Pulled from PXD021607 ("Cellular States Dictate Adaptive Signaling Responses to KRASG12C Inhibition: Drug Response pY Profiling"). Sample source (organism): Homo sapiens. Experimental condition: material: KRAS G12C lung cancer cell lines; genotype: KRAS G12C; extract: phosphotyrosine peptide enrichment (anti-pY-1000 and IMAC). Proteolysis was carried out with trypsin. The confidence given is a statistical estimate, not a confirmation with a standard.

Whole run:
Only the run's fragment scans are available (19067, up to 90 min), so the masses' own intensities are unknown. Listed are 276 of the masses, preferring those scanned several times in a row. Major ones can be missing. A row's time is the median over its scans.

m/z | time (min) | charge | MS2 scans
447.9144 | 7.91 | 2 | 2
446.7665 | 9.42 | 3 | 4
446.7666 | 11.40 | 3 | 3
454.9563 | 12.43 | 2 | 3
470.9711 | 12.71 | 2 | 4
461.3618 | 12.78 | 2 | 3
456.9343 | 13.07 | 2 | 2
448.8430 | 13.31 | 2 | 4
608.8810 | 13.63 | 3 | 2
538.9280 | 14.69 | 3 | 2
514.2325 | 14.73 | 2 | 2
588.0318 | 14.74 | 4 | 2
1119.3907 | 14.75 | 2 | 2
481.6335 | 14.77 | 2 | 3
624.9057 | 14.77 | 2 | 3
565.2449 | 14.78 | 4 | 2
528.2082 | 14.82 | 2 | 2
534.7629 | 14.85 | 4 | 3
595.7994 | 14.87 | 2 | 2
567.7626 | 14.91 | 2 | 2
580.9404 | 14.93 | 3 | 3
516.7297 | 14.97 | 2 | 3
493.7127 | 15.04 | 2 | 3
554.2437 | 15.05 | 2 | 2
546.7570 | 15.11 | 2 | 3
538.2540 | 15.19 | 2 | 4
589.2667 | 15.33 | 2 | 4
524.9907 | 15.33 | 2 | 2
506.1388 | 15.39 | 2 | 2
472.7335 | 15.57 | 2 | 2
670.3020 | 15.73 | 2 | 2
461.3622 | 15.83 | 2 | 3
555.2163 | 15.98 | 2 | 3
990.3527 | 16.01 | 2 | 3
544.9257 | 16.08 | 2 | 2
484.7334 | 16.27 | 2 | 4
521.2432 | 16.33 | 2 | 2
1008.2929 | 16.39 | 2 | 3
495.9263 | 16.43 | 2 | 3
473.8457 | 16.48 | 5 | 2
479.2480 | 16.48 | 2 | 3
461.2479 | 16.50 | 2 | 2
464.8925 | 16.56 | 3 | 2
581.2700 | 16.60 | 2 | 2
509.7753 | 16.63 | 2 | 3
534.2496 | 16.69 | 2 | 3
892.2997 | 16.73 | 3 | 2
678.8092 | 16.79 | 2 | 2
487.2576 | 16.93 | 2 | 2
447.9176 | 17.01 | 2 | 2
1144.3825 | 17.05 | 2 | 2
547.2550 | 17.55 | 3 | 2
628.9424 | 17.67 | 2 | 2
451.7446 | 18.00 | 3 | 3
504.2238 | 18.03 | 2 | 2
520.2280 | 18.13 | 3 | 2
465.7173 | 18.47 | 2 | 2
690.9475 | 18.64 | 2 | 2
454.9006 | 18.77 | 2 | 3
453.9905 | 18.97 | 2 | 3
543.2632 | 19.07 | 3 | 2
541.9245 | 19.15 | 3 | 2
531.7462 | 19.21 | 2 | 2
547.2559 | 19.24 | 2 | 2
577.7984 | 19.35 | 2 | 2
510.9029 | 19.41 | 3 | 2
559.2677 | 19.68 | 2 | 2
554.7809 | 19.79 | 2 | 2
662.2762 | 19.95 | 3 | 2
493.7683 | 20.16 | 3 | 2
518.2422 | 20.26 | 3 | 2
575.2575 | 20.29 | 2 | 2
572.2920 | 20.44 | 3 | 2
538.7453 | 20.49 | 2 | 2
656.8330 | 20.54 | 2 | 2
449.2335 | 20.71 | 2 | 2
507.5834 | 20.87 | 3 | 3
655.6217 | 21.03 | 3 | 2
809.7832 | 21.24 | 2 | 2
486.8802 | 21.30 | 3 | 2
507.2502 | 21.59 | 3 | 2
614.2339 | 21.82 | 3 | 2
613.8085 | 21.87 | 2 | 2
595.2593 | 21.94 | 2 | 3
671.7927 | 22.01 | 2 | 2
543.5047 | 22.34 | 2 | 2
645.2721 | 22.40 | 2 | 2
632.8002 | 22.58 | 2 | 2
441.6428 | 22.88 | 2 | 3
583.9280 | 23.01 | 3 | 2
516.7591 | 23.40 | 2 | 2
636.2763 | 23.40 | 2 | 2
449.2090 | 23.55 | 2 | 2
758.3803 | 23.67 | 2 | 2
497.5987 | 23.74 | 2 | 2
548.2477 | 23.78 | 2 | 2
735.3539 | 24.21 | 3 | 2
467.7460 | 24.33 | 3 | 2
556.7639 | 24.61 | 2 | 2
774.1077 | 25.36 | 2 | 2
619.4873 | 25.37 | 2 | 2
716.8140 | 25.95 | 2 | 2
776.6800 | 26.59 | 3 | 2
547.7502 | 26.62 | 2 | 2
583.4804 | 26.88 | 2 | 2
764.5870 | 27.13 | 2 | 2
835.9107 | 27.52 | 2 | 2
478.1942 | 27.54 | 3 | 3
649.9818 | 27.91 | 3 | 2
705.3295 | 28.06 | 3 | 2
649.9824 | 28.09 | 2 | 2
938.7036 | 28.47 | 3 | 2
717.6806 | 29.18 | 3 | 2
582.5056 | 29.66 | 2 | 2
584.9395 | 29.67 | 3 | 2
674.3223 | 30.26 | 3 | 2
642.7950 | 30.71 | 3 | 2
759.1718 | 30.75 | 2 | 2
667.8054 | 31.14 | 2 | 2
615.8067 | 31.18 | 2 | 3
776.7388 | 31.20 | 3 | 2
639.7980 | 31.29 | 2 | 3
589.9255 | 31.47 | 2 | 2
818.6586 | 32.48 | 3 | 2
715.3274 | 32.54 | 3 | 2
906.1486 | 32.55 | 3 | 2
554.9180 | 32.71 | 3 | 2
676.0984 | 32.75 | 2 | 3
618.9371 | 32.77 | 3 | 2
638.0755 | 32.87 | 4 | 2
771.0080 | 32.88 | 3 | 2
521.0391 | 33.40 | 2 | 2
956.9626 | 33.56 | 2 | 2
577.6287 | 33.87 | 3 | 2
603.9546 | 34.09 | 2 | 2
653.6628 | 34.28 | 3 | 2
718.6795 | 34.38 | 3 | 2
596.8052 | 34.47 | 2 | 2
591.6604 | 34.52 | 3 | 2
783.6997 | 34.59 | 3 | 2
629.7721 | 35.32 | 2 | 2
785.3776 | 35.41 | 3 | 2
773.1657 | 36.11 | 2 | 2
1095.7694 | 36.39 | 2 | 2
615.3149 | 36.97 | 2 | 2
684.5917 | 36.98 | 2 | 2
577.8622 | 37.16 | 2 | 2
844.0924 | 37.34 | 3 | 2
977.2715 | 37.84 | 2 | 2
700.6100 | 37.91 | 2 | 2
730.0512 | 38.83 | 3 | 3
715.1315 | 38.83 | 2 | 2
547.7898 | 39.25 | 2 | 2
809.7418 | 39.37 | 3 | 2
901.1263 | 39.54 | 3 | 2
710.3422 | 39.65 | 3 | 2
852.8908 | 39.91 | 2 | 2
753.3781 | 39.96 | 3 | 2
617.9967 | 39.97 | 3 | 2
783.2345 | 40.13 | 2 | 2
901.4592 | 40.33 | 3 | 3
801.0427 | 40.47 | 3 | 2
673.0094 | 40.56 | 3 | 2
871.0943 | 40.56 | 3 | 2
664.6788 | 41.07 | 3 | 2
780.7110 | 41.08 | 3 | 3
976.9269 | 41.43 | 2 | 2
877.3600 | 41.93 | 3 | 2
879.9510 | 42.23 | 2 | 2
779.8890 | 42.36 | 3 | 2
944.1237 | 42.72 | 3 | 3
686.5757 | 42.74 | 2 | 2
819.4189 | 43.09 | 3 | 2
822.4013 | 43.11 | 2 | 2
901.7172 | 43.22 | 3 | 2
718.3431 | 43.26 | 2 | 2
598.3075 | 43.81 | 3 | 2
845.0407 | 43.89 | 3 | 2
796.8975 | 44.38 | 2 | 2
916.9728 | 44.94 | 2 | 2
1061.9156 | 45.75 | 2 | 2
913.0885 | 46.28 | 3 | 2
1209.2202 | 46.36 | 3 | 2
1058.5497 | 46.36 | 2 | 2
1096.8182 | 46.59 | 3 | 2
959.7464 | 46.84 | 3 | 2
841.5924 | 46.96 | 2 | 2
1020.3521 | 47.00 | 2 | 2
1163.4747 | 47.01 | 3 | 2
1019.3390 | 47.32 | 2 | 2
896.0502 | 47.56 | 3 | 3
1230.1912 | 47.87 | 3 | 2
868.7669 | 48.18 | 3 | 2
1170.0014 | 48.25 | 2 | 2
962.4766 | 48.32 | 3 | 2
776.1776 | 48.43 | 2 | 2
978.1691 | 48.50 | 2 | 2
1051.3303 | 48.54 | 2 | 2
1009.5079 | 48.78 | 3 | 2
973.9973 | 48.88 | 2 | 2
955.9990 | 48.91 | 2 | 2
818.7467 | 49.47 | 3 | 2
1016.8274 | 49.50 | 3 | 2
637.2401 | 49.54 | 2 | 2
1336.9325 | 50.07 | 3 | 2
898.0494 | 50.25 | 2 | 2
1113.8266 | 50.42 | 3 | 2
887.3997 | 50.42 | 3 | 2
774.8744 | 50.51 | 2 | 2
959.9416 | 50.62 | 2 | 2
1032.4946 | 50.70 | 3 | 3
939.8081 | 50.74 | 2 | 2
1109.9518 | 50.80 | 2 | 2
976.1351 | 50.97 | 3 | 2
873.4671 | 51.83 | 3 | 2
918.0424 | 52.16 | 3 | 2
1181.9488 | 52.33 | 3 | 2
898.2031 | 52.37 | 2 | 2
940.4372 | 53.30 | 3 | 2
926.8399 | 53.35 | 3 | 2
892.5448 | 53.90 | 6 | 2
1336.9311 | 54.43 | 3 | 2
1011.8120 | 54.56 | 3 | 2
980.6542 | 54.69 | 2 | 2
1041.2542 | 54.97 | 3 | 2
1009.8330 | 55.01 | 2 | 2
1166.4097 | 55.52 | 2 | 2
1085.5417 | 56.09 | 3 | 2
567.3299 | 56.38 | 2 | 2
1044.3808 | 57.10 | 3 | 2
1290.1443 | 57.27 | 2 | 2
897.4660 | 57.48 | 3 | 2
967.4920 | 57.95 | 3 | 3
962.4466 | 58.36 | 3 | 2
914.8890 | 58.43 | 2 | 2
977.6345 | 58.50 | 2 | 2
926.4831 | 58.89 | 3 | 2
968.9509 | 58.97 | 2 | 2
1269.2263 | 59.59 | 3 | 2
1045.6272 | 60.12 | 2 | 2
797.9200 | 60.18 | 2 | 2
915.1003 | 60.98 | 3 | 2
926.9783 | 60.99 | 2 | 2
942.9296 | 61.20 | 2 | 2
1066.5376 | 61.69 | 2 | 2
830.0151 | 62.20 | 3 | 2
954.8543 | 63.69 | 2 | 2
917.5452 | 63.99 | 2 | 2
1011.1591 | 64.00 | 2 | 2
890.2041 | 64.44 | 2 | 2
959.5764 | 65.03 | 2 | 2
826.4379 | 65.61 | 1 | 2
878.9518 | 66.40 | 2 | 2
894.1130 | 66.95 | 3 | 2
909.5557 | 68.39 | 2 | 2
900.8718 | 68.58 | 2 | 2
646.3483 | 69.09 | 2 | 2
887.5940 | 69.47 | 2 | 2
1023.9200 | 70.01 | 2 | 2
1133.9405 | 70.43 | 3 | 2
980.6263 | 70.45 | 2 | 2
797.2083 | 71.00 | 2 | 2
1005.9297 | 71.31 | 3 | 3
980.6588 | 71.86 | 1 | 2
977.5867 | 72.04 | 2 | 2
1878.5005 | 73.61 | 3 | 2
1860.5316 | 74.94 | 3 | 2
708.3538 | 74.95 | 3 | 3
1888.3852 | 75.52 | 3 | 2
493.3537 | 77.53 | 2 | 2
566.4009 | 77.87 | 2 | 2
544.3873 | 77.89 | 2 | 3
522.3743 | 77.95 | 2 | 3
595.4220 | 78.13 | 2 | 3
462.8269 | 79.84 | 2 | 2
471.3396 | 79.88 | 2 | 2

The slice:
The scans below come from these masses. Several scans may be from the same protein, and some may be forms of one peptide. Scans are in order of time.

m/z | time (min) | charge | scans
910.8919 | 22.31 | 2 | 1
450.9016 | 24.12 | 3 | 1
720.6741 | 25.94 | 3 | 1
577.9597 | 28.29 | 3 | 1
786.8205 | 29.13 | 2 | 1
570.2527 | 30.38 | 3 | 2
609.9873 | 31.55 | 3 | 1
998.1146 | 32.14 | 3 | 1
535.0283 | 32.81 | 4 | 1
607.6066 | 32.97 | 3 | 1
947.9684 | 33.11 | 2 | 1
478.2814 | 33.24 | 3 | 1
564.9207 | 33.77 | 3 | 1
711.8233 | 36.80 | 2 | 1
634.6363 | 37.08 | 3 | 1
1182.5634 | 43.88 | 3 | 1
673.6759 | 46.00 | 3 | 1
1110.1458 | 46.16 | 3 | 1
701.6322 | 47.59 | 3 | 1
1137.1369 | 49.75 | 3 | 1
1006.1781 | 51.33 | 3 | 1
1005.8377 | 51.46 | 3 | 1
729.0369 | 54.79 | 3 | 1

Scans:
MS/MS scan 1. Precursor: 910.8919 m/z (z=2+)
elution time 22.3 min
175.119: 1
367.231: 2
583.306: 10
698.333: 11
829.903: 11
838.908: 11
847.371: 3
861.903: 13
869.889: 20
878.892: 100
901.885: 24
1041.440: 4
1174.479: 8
Candidate peptides:
  (tmt)-HTDDEM(ox)TGY(ph)VATR 0.75
  (tmt)-HTDDEM(ox)T(ph)GYVATR 0.10
  (tmt)-HTDDEM(ox)TGYVAT(ph)R 0.05
The fragments leave the site open.
Source protein: Mitogen-activated protein kinase 14 (MAPK14, Q16539)
Assigned peaks (top candidate):
175.119	y1
847.371	y7
367.231	b1
583.306	b3
698.333	b4
1174.479	y10-CH4SO
861.903	precursor-H3PO4^2+
878.892	precursor-CH4SO^2+
901.885	precursor-H2O^2+

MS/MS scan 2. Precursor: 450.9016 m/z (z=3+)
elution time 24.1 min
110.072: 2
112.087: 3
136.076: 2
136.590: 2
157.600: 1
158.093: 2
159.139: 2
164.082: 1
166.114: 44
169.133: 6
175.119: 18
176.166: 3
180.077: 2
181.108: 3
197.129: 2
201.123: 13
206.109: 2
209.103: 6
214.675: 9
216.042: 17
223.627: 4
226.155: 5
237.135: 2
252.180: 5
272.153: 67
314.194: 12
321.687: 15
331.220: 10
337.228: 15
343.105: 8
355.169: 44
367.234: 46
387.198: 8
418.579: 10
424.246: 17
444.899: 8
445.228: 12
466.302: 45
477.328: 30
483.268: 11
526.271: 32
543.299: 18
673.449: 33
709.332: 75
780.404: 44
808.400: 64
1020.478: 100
Candidate peptides:
  (tmt)-HVY(ph)VPDRR 0.99
Source protein: Pleckstrin homology domain-containing family A member 5 (PLEKHA5, Q9HAU0)
Assigned peaks:
175.119	y1
331.220	y2
166.114	y2^2+
223.627	y3^2+
543.299	y4
272.153	y4^2+
321.687	y5^2+
367.234	b1
466.302	b2
709.332	b3
355.169	b3^2+
808.400	b4
1020.478	b6
158.093	y1-NH3
314.194	y2-NH3
157.600	y2-NH3^2+
526.271	y4-NH3
780.404	a4
444.899	precursor-H2O^3+
445.228	precursor-NH3^3+
169.133	VP-CO internal
197.129	VP internal
343.105	VY(ph) internal
110.072	immonium H
112.087	immonium R-NH3
136.076	immonium Y
216.042	immonium Y(ph)

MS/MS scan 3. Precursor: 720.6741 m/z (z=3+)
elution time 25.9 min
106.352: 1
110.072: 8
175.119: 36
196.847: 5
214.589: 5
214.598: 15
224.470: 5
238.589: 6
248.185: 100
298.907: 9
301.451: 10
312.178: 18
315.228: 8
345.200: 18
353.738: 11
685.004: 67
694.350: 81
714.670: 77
Candidate peptides: no confident match

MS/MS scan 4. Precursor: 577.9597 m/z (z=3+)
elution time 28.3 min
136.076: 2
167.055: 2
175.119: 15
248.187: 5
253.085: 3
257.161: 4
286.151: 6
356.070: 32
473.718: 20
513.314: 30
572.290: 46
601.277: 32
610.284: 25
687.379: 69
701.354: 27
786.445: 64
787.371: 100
Candidate peptides:
  (tmt)-TY(ph)RSEVSSPIQR 0.85
Source protein: Pleckstrin homology domain-containing family A member 5 (PLEKHA5, Q9HAU0)
Assigned peaks:
175.119	y1
513.314	y4
257.161	y4^2+
687.379	y6
786.445	y7
473.718	b5^2+
610.284	b8^2+
286.151	y2-NH3
601.277	b8-H2O^2+
572.290	precursor-NH3^3+
136.076	immonium Y

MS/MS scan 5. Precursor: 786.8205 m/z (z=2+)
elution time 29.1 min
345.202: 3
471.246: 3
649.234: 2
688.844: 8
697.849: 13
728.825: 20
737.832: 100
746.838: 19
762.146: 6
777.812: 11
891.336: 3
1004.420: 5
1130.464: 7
Candidate peptides:
  (tmt)-DGS(ph)LNQSSGY(ph)R 0.70
Source protein: Tyrosine-protein kinase Fyn (FYN, P06241), if the peptide is right
Assigned peaks:
649.234	y5
891.336	y7
1004.420	y8
345.202	b1
1130.464	y10-H3PO4
471.246	b3-H3PO4
737.832	precursor-H3PO4^2+
777.812	precursor-H2O^2+

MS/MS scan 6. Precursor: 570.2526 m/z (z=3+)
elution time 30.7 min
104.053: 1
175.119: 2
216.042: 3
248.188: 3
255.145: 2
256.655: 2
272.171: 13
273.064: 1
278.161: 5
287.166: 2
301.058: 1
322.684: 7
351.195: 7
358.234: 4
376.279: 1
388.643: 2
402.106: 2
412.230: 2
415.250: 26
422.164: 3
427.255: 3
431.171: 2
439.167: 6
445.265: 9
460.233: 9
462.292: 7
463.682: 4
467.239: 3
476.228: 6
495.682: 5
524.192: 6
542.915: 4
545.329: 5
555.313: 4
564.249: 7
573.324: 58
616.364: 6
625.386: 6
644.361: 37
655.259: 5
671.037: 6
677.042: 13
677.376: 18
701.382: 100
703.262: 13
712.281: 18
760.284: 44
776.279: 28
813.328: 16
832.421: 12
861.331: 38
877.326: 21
Candidate peptides:
  (tmt)-GASQAGMTGY(ph)GM(ox)PR 0.95
Source protein: Transgelin-2 (TAGLN2, P37802) (or a close relative)
Assigned peaks:
175.119	y1
272.171	y2
476.228	y4
776.279	y6
388.643	y6^2+
877.326	y7
439.167	y7^2+
422.164	y11^3+
358.234	b2
445.265	b3
573.324	b4
644.361	b5
701.382	b6
832.421	b7
255.145	y2-NH3
412.230	y4-CH4SO
655.259	y5-CH4SO
712.281	y6-CH4SO
813.328	y7-CH4SO
495.682	y8-H2O^2+
524.192	y9-H2O^2+
703.262	y13-NH3^2+
427.255	b3-H2O
555.313	b4-H2O
616.364	a5
564.249	precursor-H2O^3+
273.064	GY(ph)-CO internal
301.058	GY(ph) internal
402.106	TGY(ph) internal
104.053	immonium M
216.042	immonium Y(ph)

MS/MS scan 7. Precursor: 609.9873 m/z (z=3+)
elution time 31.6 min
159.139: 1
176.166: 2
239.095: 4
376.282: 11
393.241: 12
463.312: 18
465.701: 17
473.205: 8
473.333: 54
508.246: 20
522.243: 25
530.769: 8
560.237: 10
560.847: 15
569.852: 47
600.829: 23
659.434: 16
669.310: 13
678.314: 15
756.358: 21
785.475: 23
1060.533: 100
Candidate peptides:
  (tmt)-RDEY(ph)GLPSQPK(tmt) 0.90
Source protein: 5'-3' exoribonuclease 1 (XRN1, Q8IZH2)
Assigned peaks:
376.282	y1
473.333	y2
785.475	y5
393.241	y5^2+
465.701	b5^2+
522.243	b6^2+
678.314	b9^2+
669.310	b9-H2O^2+

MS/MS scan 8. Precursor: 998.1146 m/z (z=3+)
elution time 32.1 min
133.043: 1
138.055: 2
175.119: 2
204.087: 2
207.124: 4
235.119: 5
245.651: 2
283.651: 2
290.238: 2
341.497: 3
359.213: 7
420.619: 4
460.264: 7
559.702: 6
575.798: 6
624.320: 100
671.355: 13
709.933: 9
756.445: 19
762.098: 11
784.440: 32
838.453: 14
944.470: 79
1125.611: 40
Candidate peptides:
  (tmt)-ETPNIC(cam)PHSGENTEY(ph)DTIPHTNR selected as M+1 0.55
  (tmt)-ETPNIC(cam)PHSGENT(ph)EYDTIPHTNR selected as M+1 0.20
  (tmt)-ETPNIC(cam)PHS(ph)GENTEYDTIPHTNR selected as M+1 0.15
The fragments leave the site open.
Source protein: SLAM family member 7 (SLAMF7, Q9NQ25)
Assigned peaks (top candidate):
175.119	y1
624.320	y5
838.453	y7
359.213	b1
460.264	b2
671.355	b4
784.440	b5
944.470	b6
756.445	a5
207.124	PH-CO internal
235.119	PH internal
133.043	immonium C(cam)

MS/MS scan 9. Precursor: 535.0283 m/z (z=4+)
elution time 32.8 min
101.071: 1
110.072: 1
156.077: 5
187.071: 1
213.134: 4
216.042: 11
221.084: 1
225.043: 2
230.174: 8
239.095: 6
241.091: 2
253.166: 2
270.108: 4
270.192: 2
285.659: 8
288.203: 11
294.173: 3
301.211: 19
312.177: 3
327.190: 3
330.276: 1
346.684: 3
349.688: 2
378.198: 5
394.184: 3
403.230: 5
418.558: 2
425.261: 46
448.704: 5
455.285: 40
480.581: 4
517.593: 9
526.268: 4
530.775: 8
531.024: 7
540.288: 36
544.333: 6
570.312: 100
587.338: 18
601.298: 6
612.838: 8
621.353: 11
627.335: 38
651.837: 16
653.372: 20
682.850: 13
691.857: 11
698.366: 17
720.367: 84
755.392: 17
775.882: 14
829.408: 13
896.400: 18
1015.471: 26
Candidate peptides:
  (tmt)-APGDQGEK(tmt)Y(ph)IDLRH 0.99
Source protein: Cell surface glycoprotein MUC18 (MCAM, P43121)
Assigned peaks:
156.077	y1
312.177	y2
425.261	y3
213.134	y3^2+
540.288	y4
653.372	y5
327.190	y5^2+
896.400	y6
448.704	y6^2+
627.335	y7^2+
418.558	y7^3+
691.857	y8^2+
720.367	y9^2+
480.581	y9^3+
301.211	b1
455.285	b3
570.312	b4
698.366	b5
755.392	b6
621.353	b8^2+
682.850	y8-H2O^2+
775.882	y10-NH3^2+
612.838	b8-NH3^2+
530.775	precursor-NH3^4+
187.071	GE internal
270.108	PGD internal
270.192	LR internal
544.333	GEK(tmt) internal
601.298	K(tmt)Y(ph) internal
829.408	K(tmt)Y(ph)ID internal
101.071	immonium Q
110.072	immonium H
216.042	immonium Y(ph)
531.024	precursor-NH3^4+ isotope

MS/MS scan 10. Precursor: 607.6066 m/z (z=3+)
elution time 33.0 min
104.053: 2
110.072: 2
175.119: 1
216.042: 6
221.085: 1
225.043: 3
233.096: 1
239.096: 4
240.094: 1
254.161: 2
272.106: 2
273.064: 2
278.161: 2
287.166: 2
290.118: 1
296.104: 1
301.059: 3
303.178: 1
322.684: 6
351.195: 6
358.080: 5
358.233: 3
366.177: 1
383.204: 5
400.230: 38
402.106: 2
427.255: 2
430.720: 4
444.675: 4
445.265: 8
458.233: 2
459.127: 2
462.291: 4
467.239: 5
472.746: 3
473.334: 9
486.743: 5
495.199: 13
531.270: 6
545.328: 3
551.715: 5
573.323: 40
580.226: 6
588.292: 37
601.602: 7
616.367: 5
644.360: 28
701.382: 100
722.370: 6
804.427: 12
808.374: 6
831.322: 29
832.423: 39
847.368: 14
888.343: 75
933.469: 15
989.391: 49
Against scan 6, the neutral mass is about 112.06 Da heavier. Recurring here: scan 6's b3, b4, b5, b6 and b7. Shifted by that mass, divided by the ion's charge: scan 6's y4 to 588.292 (y5 here), y6 to 888.343 (y7 here), y6^2+ to 444.675 (y7^2+ here), y7 to 989.391 (y8 here), y7^2+ to 495.199 (y8^2+ here).
Candidate peptides:
  (tmt)-GASQAGMTGY(ph)GMPRQ 0.99
Source protein: Transgelin-2 (TAGLN2, P37802) (or a close relative)
Assigned peaks:
303.178	y2
400.230	y3
531.270	y4
588.292	y5
831.322	y6
888.343	y7
444.675	y7^2+
989.391	y8
495.199	y8^2+
445.265	b3
573.323	b4
644.360	b5
701.382	b6
832.423	b7
933.469	b8
383.204	y3-NH3
551.715	y9-H2O^2+
580.226	y10-H2O^2+
427.255	b3-H2O
545.328	a4
804.427	a7
601.602	precursor-H2O^3+
233.096	MT internal
254.161	PR internal
272.106	GMT-H2O internal
273.064	GY(ph)-CO internal
290.118	GMT internal
301.059	GY(ph) internal
358.080	GY(ph)G internal
402.106	TGY(ph) internal
459.127	TGY(ph)G internal
104.053	immonium M
216.042	immonium Y(ph)

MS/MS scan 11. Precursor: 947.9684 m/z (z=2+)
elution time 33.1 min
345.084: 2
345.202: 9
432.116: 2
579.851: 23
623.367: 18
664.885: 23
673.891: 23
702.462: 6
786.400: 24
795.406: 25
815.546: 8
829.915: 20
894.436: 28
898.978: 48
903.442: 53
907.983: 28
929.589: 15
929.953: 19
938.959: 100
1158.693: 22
Candidate peptides:
  (tmt)-DK(tmt)LNTQSTY(ph)SEA 0.90
  (tmt)-DK(tmt)LNTQST(ph)YSEA 0.05
The fragments leave the site open.
Source protein: Neuropilin-1 (NRP1, O14786)
Assigned peaks (top candidate):
345.202	b1
702.462	b2
815.546	b3
929.589	b4
1158.693	b6
579.851	b6^2+
623.367	b7^2+
673.891	b8^2+
795.406	b9^2+
903.442	b11^2+
664.885	b8-H2O^2+
786.400	b9-H2O^2+
829.915	b10-H2O^2+
894.436	b11-H2O^2+
898.978	precursor-H3PO4^2+
938.959	precursor-H2O^2+
345.084	TY(ph) internal
432.116	STY(ph) internal

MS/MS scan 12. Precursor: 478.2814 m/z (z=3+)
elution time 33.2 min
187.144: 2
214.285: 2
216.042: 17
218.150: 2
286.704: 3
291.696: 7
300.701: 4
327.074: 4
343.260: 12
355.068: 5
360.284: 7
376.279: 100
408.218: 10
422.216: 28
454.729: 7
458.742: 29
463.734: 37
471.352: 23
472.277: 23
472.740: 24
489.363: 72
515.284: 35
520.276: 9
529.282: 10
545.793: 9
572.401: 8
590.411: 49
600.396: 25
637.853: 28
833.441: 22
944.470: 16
Candidate peptides:
  (tmt)-LRTY(ph)TLK(tmt) 0.80
Source protein: F-box/LRR-repeat protein 8 (FBXL8, Q96CD0), if the peptide is right
Assigned peaks:
376.279	y1
489.363	y2
590.411	y3
833.441	y4
545.793	y6^2+
343.260	b1
600.396	b3
300.701	b3^2+
422.216	b4^2+
944.470	b5
472.740	b5^2+
529.282	b6^2+
286.704	y3-H2O^2+
408.218	y4-H2O^2+
458.742	y5-H2O^2+
291.696	b3-H2O^2+
463.734	b5-H2O^2+
520.276	b6-H2O^2+
471.352	a2
572.401	a3
472.277	precursor-H2O^3+
216.042	immonium Y(ph)

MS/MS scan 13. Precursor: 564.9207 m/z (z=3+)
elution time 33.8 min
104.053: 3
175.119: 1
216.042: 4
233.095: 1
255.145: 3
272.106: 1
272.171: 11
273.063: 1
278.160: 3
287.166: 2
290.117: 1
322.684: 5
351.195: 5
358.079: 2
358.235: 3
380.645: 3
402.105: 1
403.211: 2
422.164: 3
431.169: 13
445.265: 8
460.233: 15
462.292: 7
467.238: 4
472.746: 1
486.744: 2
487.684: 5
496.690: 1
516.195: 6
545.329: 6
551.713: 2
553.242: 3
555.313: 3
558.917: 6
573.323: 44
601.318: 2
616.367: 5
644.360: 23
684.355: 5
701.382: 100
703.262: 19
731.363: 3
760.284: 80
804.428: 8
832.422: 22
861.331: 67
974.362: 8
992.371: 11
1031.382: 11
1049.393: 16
Against scan 6, this peptide measures about 16.00 Da lighter. Shared peaks include that scan's b3, b4, b5, b6, b7, y1 and y2. Moved by the same mass, divided by the ion's charge: that scan's y4 to 460.233, y6 to 760.284, y6^2+ to 380.645, y7 to 861.331, y7^2+ to 431.169.
Candidate peptides:
  (tmt)-GASQAGMTGY(ph)GMPR 0.99
Source protein: Transgelin-2 (TAGLN2, P37802) (or a close relative)
Assigned peaks:
175.119	y1
272.171	y2
403.211	y3
460.233	y4
703.262	y5
760.284	y6
380.645	y6^2+
861.331	y7
431.169	y7^2+
992.371	y8
496.690	y8^2+
1049.393	y9
445.265	b3
573.323	b4
644.360	b5
701.382	b6
832.422	b7
255.145	y2-NH3
422.164	y7-H2O^2+
974.362	y8-H2O
487.684	y8-H2O^2+
1031.382	y9-H2O
516.195	y9-H2O^2+
551.713	y10-H2O^2+
555.313	b4-H2O
684.355	b6-NH3
804.428	a7
558.917	precursor-H2O^3+
233.095	MT internal
272.106	GMT-H2O internal
290.117	GMT internal
358.079	GY(ph)G internal
402.105	TGY(ph) internal
104.053	immonium M
216.042	immonium Y(ph)

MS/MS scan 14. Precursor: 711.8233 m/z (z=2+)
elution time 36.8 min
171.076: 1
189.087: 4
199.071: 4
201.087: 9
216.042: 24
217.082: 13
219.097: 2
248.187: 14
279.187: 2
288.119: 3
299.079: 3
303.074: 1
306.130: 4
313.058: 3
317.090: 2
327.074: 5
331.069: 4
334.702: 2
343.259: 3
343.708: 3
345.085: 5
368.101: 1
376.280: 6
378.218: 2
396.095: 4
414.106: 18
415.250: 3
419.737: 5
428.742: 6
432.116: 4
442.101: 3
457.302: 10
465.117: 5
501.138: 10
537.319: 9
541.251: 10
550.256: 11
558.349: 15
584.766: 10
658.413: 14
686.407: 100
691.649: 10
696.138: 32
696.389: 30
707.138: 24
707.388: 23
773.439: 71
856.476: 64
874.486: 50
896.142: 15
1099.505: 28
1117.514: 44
Compared with scan 11, the neutral mass is about 472.29 Da lighter. Shifted by that mass: scan 11's b3 to 343.259 (b1 here), b4 to 457.302 (b2 here), b6 to 686.407 (b4 here).
Candidate peptides:
  (tmt)-LNTQSTY(ph)SEA 0.98
Source protein: Neuropilin-1 (NRP1, O14786)
Assigned peaks:
219.097	y2
306.130	y3
343.259	b1
457.302	b2
558.349	b3
686.407	b4
773.439	b5
874.486	b6
1117.514	b7
201.087	y2-H2O
288.119	y3-H2O
856.476	b6-H2O
1099.505	b7-H2O
658.413	a4
171.076	ST-H2O internal
189.087	ST internal
199.071	SE-H2O internal
217.082	SE internal
303.074	Y(ph)S-CO internal
313.058	Y(ph)S-H2O internal
317.090	TY(ph)-CO internal
327.074	TY(ph)-H2O internal
331.069	Y(ph)S internal
345.085	TY(ph) internal
414.106	STY(ph)-H2O internal
432.116	STY(ph) internal
216.042	immonium Y(ph)

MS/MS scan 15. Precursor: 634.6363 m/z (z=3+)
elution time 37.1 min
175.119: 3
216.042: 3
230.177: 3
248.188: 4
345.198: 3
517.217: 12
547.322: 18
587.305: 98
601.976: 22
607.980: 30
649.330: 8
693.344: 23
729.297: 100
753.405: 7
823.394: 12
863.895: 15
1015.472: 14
Candidate peptides:
  (tmt)-DIY(ph)K(tmt)DPDY(ph)VR 0.90
Source protein: Vascular endothelial growth factor receptor 2 (KDR, P35968) (or a close relative)
Assigned peaks:
175.119	y1
517.217	y3
729.297	y5
345.198	b1
587.305	b5^2+
693.344	b7^2+
601.976	precursor-H3PO4^3+
216.042	immonium Y(ph)

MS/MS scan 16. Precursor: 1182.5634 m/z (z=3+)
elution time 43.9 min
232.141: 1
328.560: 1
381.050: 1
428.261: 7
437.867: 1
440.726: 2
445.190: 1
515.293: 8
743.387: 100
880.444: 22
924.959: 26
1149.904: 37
Candidate peptides:
  (tmt)-ERPISMINEASNYNVTSDY(ph)AVHPMSPVGR selected as M+2 0.40
  (tmt)-ERPISMINEASNYNVTS(ph)DYAVHPMSPVGR selected as M+2 0.05
The fragments leave the site open.
Source protein: Pleckstrin homology domain-containing family A member 5 (PLEKHA5, Q9HAU0), if the peptide is right
Assigned peaks (top candidate):
232.141	y2
428.261	y4
515.293	y5
743.387	y7
880.444	y8
440.726	y8^2+
924.959	b14^2+

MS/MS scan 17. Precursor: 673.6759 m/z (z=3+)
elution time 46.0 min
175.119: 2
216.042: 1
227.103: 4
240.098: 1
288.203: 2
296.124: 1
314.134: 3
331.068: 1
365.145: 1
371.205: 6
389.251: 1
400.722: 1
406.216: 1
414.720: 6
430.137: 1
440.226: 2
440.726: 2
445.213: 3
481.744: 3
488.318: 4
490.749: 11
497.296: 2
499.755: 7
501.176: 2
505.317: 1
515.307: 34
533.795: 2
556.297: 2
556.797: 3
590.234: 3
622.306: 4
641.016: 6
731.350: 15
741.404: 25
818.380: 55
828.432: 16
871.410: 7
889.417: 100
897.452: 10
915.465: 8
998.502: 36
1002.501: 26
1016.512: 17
Candidate peptides:
  (tmt)-SPTPESSTIASY(ph)VTLR selected as M+1 0.99
Source protein: Pleckstrin homology domain-containing family A member 5 (PLEKHA5, Q9HAU0)
Assigned peaks:
175.119	y1
288.203	y2
389.251	y3
488.318	y4
731.350	y5
818.380	y6
889.417	y7
445.213	y7^2+
1002.501	y8
515.307	b3
741.404	b5
828.432	b6
915.465	b7
1016.512	b8
871.410	y7-H2O
497.296	b3-H2O
897.452	b7-H2O
998.502	b8-H2O
227.103	PE internal
296.124	PES-H2O internal
314.134	PES internal
331.068	SY(ph) internal
430.137	SY(ph)V internal
501.176	ASY(ph)V internal
216.042	immonium Y(ph)

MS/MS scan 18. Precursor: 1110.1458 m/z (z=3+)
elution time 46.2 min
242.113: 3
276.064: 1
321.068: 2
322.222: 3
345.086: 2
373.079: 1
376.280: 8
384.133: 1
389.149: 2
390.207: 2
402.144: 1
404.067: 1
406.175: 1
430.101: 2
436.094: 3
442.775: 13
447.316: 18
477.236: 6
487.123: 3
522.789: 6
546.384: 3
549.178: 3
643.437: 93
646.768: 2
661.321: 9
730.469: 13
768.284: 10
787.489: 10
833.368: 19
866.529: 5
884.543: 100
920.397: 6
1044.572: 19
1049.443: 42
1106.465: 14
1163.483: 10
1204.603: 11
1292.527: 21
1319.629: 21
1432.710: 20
Candidate peptides:
  (tmt)-C(cam)SPSGDSEGGEY(ph)C(cam)SILDC(cam)C(cam)PGSPVAK(tmt) selected as M+1 0.95
Source protein: Inactive tyrosine-protein kinase PRAG1 (PRAG1, Q86YV5)
Assigned peaks:
376.280	y1
447.316	y2
546.384	y3
643.437	y4
322.222	y4^2+
730.469	y5
787.489	y6
884.543	y7
442.775	y7^2+
1044.572	y8
522.789	y8^2+
1204.603	y9
1319.629	y10
1432.710	y11
390.207	b1
477.236	b2
661.321	b4
833.368	b6
920.397	b7
1049.443	b8
1106.465	b9
1163.483	b10
1292.527	b11
866.529	y7-H2O
242.113	PSG internal
276.064	DC(cam) internal
321.068	C(cam)C(cam) internal
345.086	EY(ph)-CO internal
373.079	EY(ph) internal
389.149	LDC(cam) internal
402.144	C(cam)PGS internal
404.067	Y(ph)C(cam) internal
430.101	GEY(ph) internal
436.094	DC(cam)C(cam) internal
487.123	GGEY(ph) internal
549.178	LDC(cam)C(cam) internal

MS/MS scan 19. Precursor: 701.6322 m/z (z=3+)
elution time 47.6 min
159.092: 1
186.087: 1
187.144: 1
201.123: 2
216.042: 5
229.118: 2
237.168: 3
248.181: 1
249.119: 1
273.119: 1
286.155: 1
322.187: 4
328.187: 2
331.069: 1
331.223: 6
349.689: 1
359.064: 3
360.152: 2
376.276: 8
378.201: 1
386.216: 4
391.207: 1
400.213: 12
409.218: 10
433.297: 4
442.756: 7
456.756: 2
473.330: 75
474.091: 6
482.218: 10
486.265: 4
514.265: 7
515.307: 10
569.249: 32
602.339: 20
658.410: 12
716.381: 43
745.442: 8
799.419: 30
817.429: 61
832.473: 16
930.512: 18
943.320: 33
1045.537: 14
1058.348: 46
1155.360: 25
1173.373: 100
Candidate peptides:
  (tmt)-TPSSNTLDDY(ph)MSC(cam)FR 0.99
Source protein: Dual specificity protein kinase TTK (TTK, P33981)
Assigned peaks:
322.187	y2
482.218	y3
569.249	y4
943.320	y6
1058.348	y7
1173.373	y8
331.223	b1
515.307	b3
602.339	b4
716.381	b5
817.429	b6
930.512	b7
1045.537	b8
1155.360	y8-H2O
799.419	b6-H2O
201.123	LD-CO internal
229.118	LD internal
331.069	DY(ph)-CO internal
359.064	DY(ph) internal
474.091	DDY(ph) internal
216.042	immonium Y(ph)

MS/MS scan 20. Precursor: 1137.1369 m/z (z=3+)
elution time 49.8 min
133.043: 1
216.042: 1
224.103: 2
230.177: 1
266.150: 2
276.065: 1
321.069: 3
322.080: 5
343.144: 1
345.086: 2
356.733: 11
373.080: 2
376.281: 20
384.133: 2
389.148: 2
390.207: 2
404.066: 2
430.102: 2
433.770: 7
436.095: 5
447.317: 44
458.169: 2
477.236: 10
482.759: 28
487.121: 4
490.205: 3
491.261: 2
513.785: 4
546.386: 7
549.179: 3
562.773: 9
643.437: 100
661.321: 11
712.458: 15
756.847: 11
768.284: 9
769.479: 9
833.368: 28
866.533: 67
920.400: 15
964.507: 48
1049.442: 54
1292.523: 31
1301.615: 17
Candidate peptides:
  (tmt)-C(cam)SPSGDSEGGEY(ph)C(cam)SILDC(cam)C(cam)PGS(ph)PVAK(tmt) selected as M+2 0.95
  (tmt)-C(cam)SPSGDSEGGEYC(cam)S(ph)ILDC(cam)C(cam)PGS(ph)PVAK(tmt) selected as M+2 0.05
The fragments leave the site open.
Source protein: Inactive tyrosine-protein kinase PRAG1 (PRAG1, Q86YV5)
Assigned peaks (top candidate):
376.281	y1
447.317	y2
546.386	y3
643.437	y4
964.507	y7
482.759	y7^2+
562.773	y8^2+
756.847	y11^2+
390.207	b1
477.236	b2
661.321	b4
833.368	b6
920.400	b7
1049.442	b8
1292.523	b11
712.458	y5-H3PO4
356.733	y5-H3PO4^2+
769.479	y6-H3PO4
866.533	y7-H3PO4
433.770	y7-H3PO4^2+
513.785	y8-H3PO4^2+
1301.615	y10-H3PO4
276.065	DC(cam) internal
321.069	C(cam)C(cam) internal
322.080	PGS(ph) internal
345.086	EY(ph)-CO internal
373.080	EY(ph) internal
389.148	LDC(cam) internal
404.066	Y(ph)C(cam) internal
430.102	GEY(ph) internal
436.095	DC(cam)C(cam) internal
487.121	GGEY(ph) internal
549.179	LDC(cam)C(cam) internal
133.043	immonium C(cam)
216.042	immonium Y(ph)

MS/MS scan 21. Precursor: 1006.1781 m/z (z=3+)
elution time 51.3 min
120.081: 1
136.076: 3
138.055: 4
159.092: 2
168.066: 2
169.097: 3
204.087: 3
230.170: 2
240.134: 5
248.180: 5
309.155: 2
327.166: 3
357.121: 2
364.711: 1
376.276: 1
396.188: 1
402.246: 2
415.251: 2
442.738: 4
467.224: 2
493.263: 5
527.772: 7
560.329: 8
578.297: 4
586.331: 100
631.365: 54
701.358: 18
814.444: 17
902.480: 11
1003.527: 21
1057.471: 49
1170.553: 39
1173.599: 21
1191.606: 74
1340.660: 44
Candidate peptides:
  (tmt)-AASTAPSSTSTPAASSAGLIY(ph)IDPSNLR selected as M+1 0.90
Source protein: E3 ubiquitin-protein ligase UBR5 (UBR5, O95071)
Assigned peaks:
402.246	y3
586.331	y5
701.358	y6
814.444	y7
1057.471	y8
1170.553	y9
1340.660	y11
560.329	b4
631.365	b5
902.480	b8
1003.527	b9
1191.606	b11
1173.599	b11-H2O
169.097	AP internal
240.134	PAA internal
327.166	PAAS internal
357.121	IY(ph) internal
136.076	immonium Y
230.170	whole tag

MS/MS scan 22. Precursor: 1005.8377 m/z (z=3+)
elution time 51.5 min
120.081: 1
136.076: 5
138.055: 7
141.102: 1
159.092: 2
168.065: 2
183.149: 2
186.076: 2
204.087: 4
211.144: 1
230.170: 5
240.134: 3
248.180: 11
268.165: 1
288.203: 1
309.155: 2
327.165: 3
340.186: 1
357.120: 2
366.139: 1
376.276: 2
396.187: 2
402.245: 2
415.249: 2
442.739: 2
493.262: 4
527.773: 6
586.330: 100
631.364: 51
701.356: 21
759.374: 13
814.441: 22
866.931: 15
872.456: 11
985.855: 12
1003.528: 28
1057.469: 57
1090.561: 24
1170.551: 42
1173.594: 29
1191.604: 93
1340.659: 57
Candidate peptides:
  (tmt)-AASTAPSSTSTPAASSAGLIY(ph)IDPSNLR 0.90
Source protein: E3 ubiquitin-protein ligase UBR5 (UBR5, O95071)
Assigned peaks:
288.203	y2
402.245	y3
586.330	y5
701.356	y6
814.441	y7
1057.469	y8
1170.551	y9
1340.659	y11
631.364	b5
1003.528	b9
1090.561	b10
1191.604	b11
1173.594	b11-H2O
240.134	PAA internal
327.165	PAAS internal
357.120	IY(ph) internal
136.076	immonium Y
230.170	whole tag

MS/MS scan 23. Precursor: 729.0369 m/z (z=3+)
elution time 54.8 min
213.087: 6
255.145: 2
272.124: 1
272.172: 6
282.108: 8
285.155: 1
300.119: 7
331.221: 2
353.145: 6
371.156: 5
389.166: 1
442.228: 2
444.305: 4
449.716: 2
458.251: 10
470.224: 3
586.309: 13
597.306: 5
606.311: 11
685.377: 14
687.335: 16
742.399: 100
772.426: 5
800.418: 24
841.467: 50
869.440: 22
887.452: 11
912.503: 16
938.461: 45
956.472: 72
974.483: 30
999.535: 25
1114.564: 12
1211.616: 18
Candidate peptides:
  (tmt)-TIY(ph)LSSPDSAVGVQWPR 0.99
Source protein: Inactive tyrosine-protein kinase PRAG1 (PRAG1, Q86YV5)
Assigned peaks:
272.172	y2
458.251	y3
586.309	y4
685.377	y5
742.399	y6
841.467	y7
912.503	y8
999.535	y9
1114.564	y10
1211.616	y11
606.311	y11^2+
331.221	b1
444.305	b2
687.335	b3
800.418	b4
887.452	b5
974.483	b6
255.145	y2-NH3
597.306	y11-H2O^2+
869.440	b5-H2O
956.472	b6-H2O
772.426	a4
213.087	PD internal
272.124	SSP internal
282.108	SPD-H2O internal
285.155	GVQ internal
300.119	SPD internal
371.156	PDSA internal
470.224	PDSAV internal

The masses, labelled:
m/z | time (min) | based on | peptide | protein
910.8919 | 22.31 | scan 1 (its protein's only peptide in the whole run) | (tmt)-HTDDEM(ox)TGY(ph)VATR (site uncertain) | MAPK14 (rests on one peptide)
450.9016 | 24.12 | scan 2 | (tmt)-HVY(ph)VPDRR | PLEKHA5
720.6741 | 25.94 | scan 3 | unlabelled | -
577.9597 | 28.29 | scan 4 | (tmt)-TY(ph)RSEVSSPIQR | PLEKHA5
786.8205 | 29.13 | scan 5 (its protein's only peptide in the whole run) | (tmt)-DGS(ph)LNQSSGY(ph)R (uncertain) | FYN, if the peptide is right (rests on one peptide)
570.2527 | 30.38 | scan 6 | (tmt)-GASQAGMTGY(ph)GM(ox)PR | TAGLN2 (or a close relative)
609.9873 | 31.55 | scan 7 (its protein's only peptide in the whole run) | (tmt)-RDEY(ph)GLPSQPK(tmt) | XRN1 (rests on one peptide)
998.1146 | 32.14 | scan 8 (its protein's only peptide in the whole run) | (tmt)-ETPNIC(cam)PHSGENTEY(ph)DTIPHTNR selected as M+1 (site uncertain) | SLAMF7 (rests on one peptide)
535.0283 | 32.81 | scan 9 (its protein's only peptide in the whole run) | (tmt)-APGDQGEK(tmt)Y(ph)IDLRH | MCAM (rests on one peptide)
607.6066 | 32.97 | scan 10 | (tmt)-GASQAGMTGY(ph)GMPRQ | TAGLN2 (or a close relative)
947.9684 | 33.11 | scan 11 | (tmt)-DK(tmt)LNTQSTY(ph)SEA (site uncertain) | NRP1
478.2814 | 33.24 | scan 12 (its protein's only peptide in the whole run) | (tmt)-LRTY(ph)TLK(tmt) (uncertain) | FBXL8, if the peptide is right (rests on one peptide)
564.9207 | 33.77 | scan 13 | (tmt)-GASQAGMTGY(ph)GMPR | TAGLN2 (or a close relative)
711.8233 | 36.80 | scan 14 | (tmt)-LNTQSTY(ph)SEA | NRP1
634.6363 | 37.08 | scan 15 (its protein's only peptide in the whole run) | (tmt)-DIY(ph)K(tmt)DPDY(ph)VR | KDR (or a close relative) (rests on one peptide)
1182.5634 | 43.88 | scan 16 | (tmt)-ERPISMINEASNYNVTSDY(ph)AVHPMSPVGR selected as M+2 (only a guess) | PLEKHA5, if the peptide is right
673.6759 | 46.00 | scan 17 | (tmt)-SPTPESSTIASY(ph)VTLR selected as M+1 | PLEKHA5
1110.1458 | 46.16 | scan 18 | (tmt)-C(cam)SPSGDSEGGEY(ph)C(cam)SILDC(cam)C(cam)PGSPVAK(tmt) selected as M+1 | PRAG1
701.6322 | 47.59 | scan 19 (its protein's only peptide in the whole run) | (tmt)-TPSSNTLDDY(ph)MSC(cam)FR | TTK (rests on one peptide)
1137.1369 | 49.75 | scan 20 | (tmt)-C(cam)SPSGDSEGGEY(ph)C(cam)SILDC(cam)C(cam)PGS(ph)PVAK(tmt) selected as M+2 (site uncertain) | PRAG1
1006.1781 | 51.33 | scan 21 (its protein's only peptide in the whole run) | (tmt)-AASTAPSSTSTPAASSAGLIY(ph)IDPSNLR selected as M+1 | UBR5 (rests on one peptide)
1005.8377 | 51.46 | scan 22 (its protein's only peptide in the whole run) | (tmt)-AASTAPSSTSTPAASSAGLIY(ph)IDPSNLR | UBR5 (rests on one peptide)
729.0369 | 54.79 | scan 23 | (tmt)-TIY(ph)LSSPDSAVGVQWPR | PRAG1

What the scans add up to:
- Scans 2, 4 and 17: 3 peptides of Pleckstrin homology domain-containing family A member 5 (PLEKHA5, Q9HAU0). These scans cover residues 561-572, 588-595 and 855-870 of its 1116 residues. Scan 16 may belong here too.
- Scans 6, 10 and 13: 2 peptides of Transgelin-2 (TAGLN2, P37802). These scans cover residues 183-197 of its 199 residues. Each could also come from a close relative.
- Scans 11 and 14: 2 peptides of Neuropilin-1 (NRP1, O14786). These scans cover residues 912-923 of its 923 residues.
- Scans 18, 20 and 23: 2 peptides of Inactive tyrosine-protein kinase PRAG1 (PRAG1, Q86YV5). These scans cover residues 242-267 and 487-503 of its 1406 residues.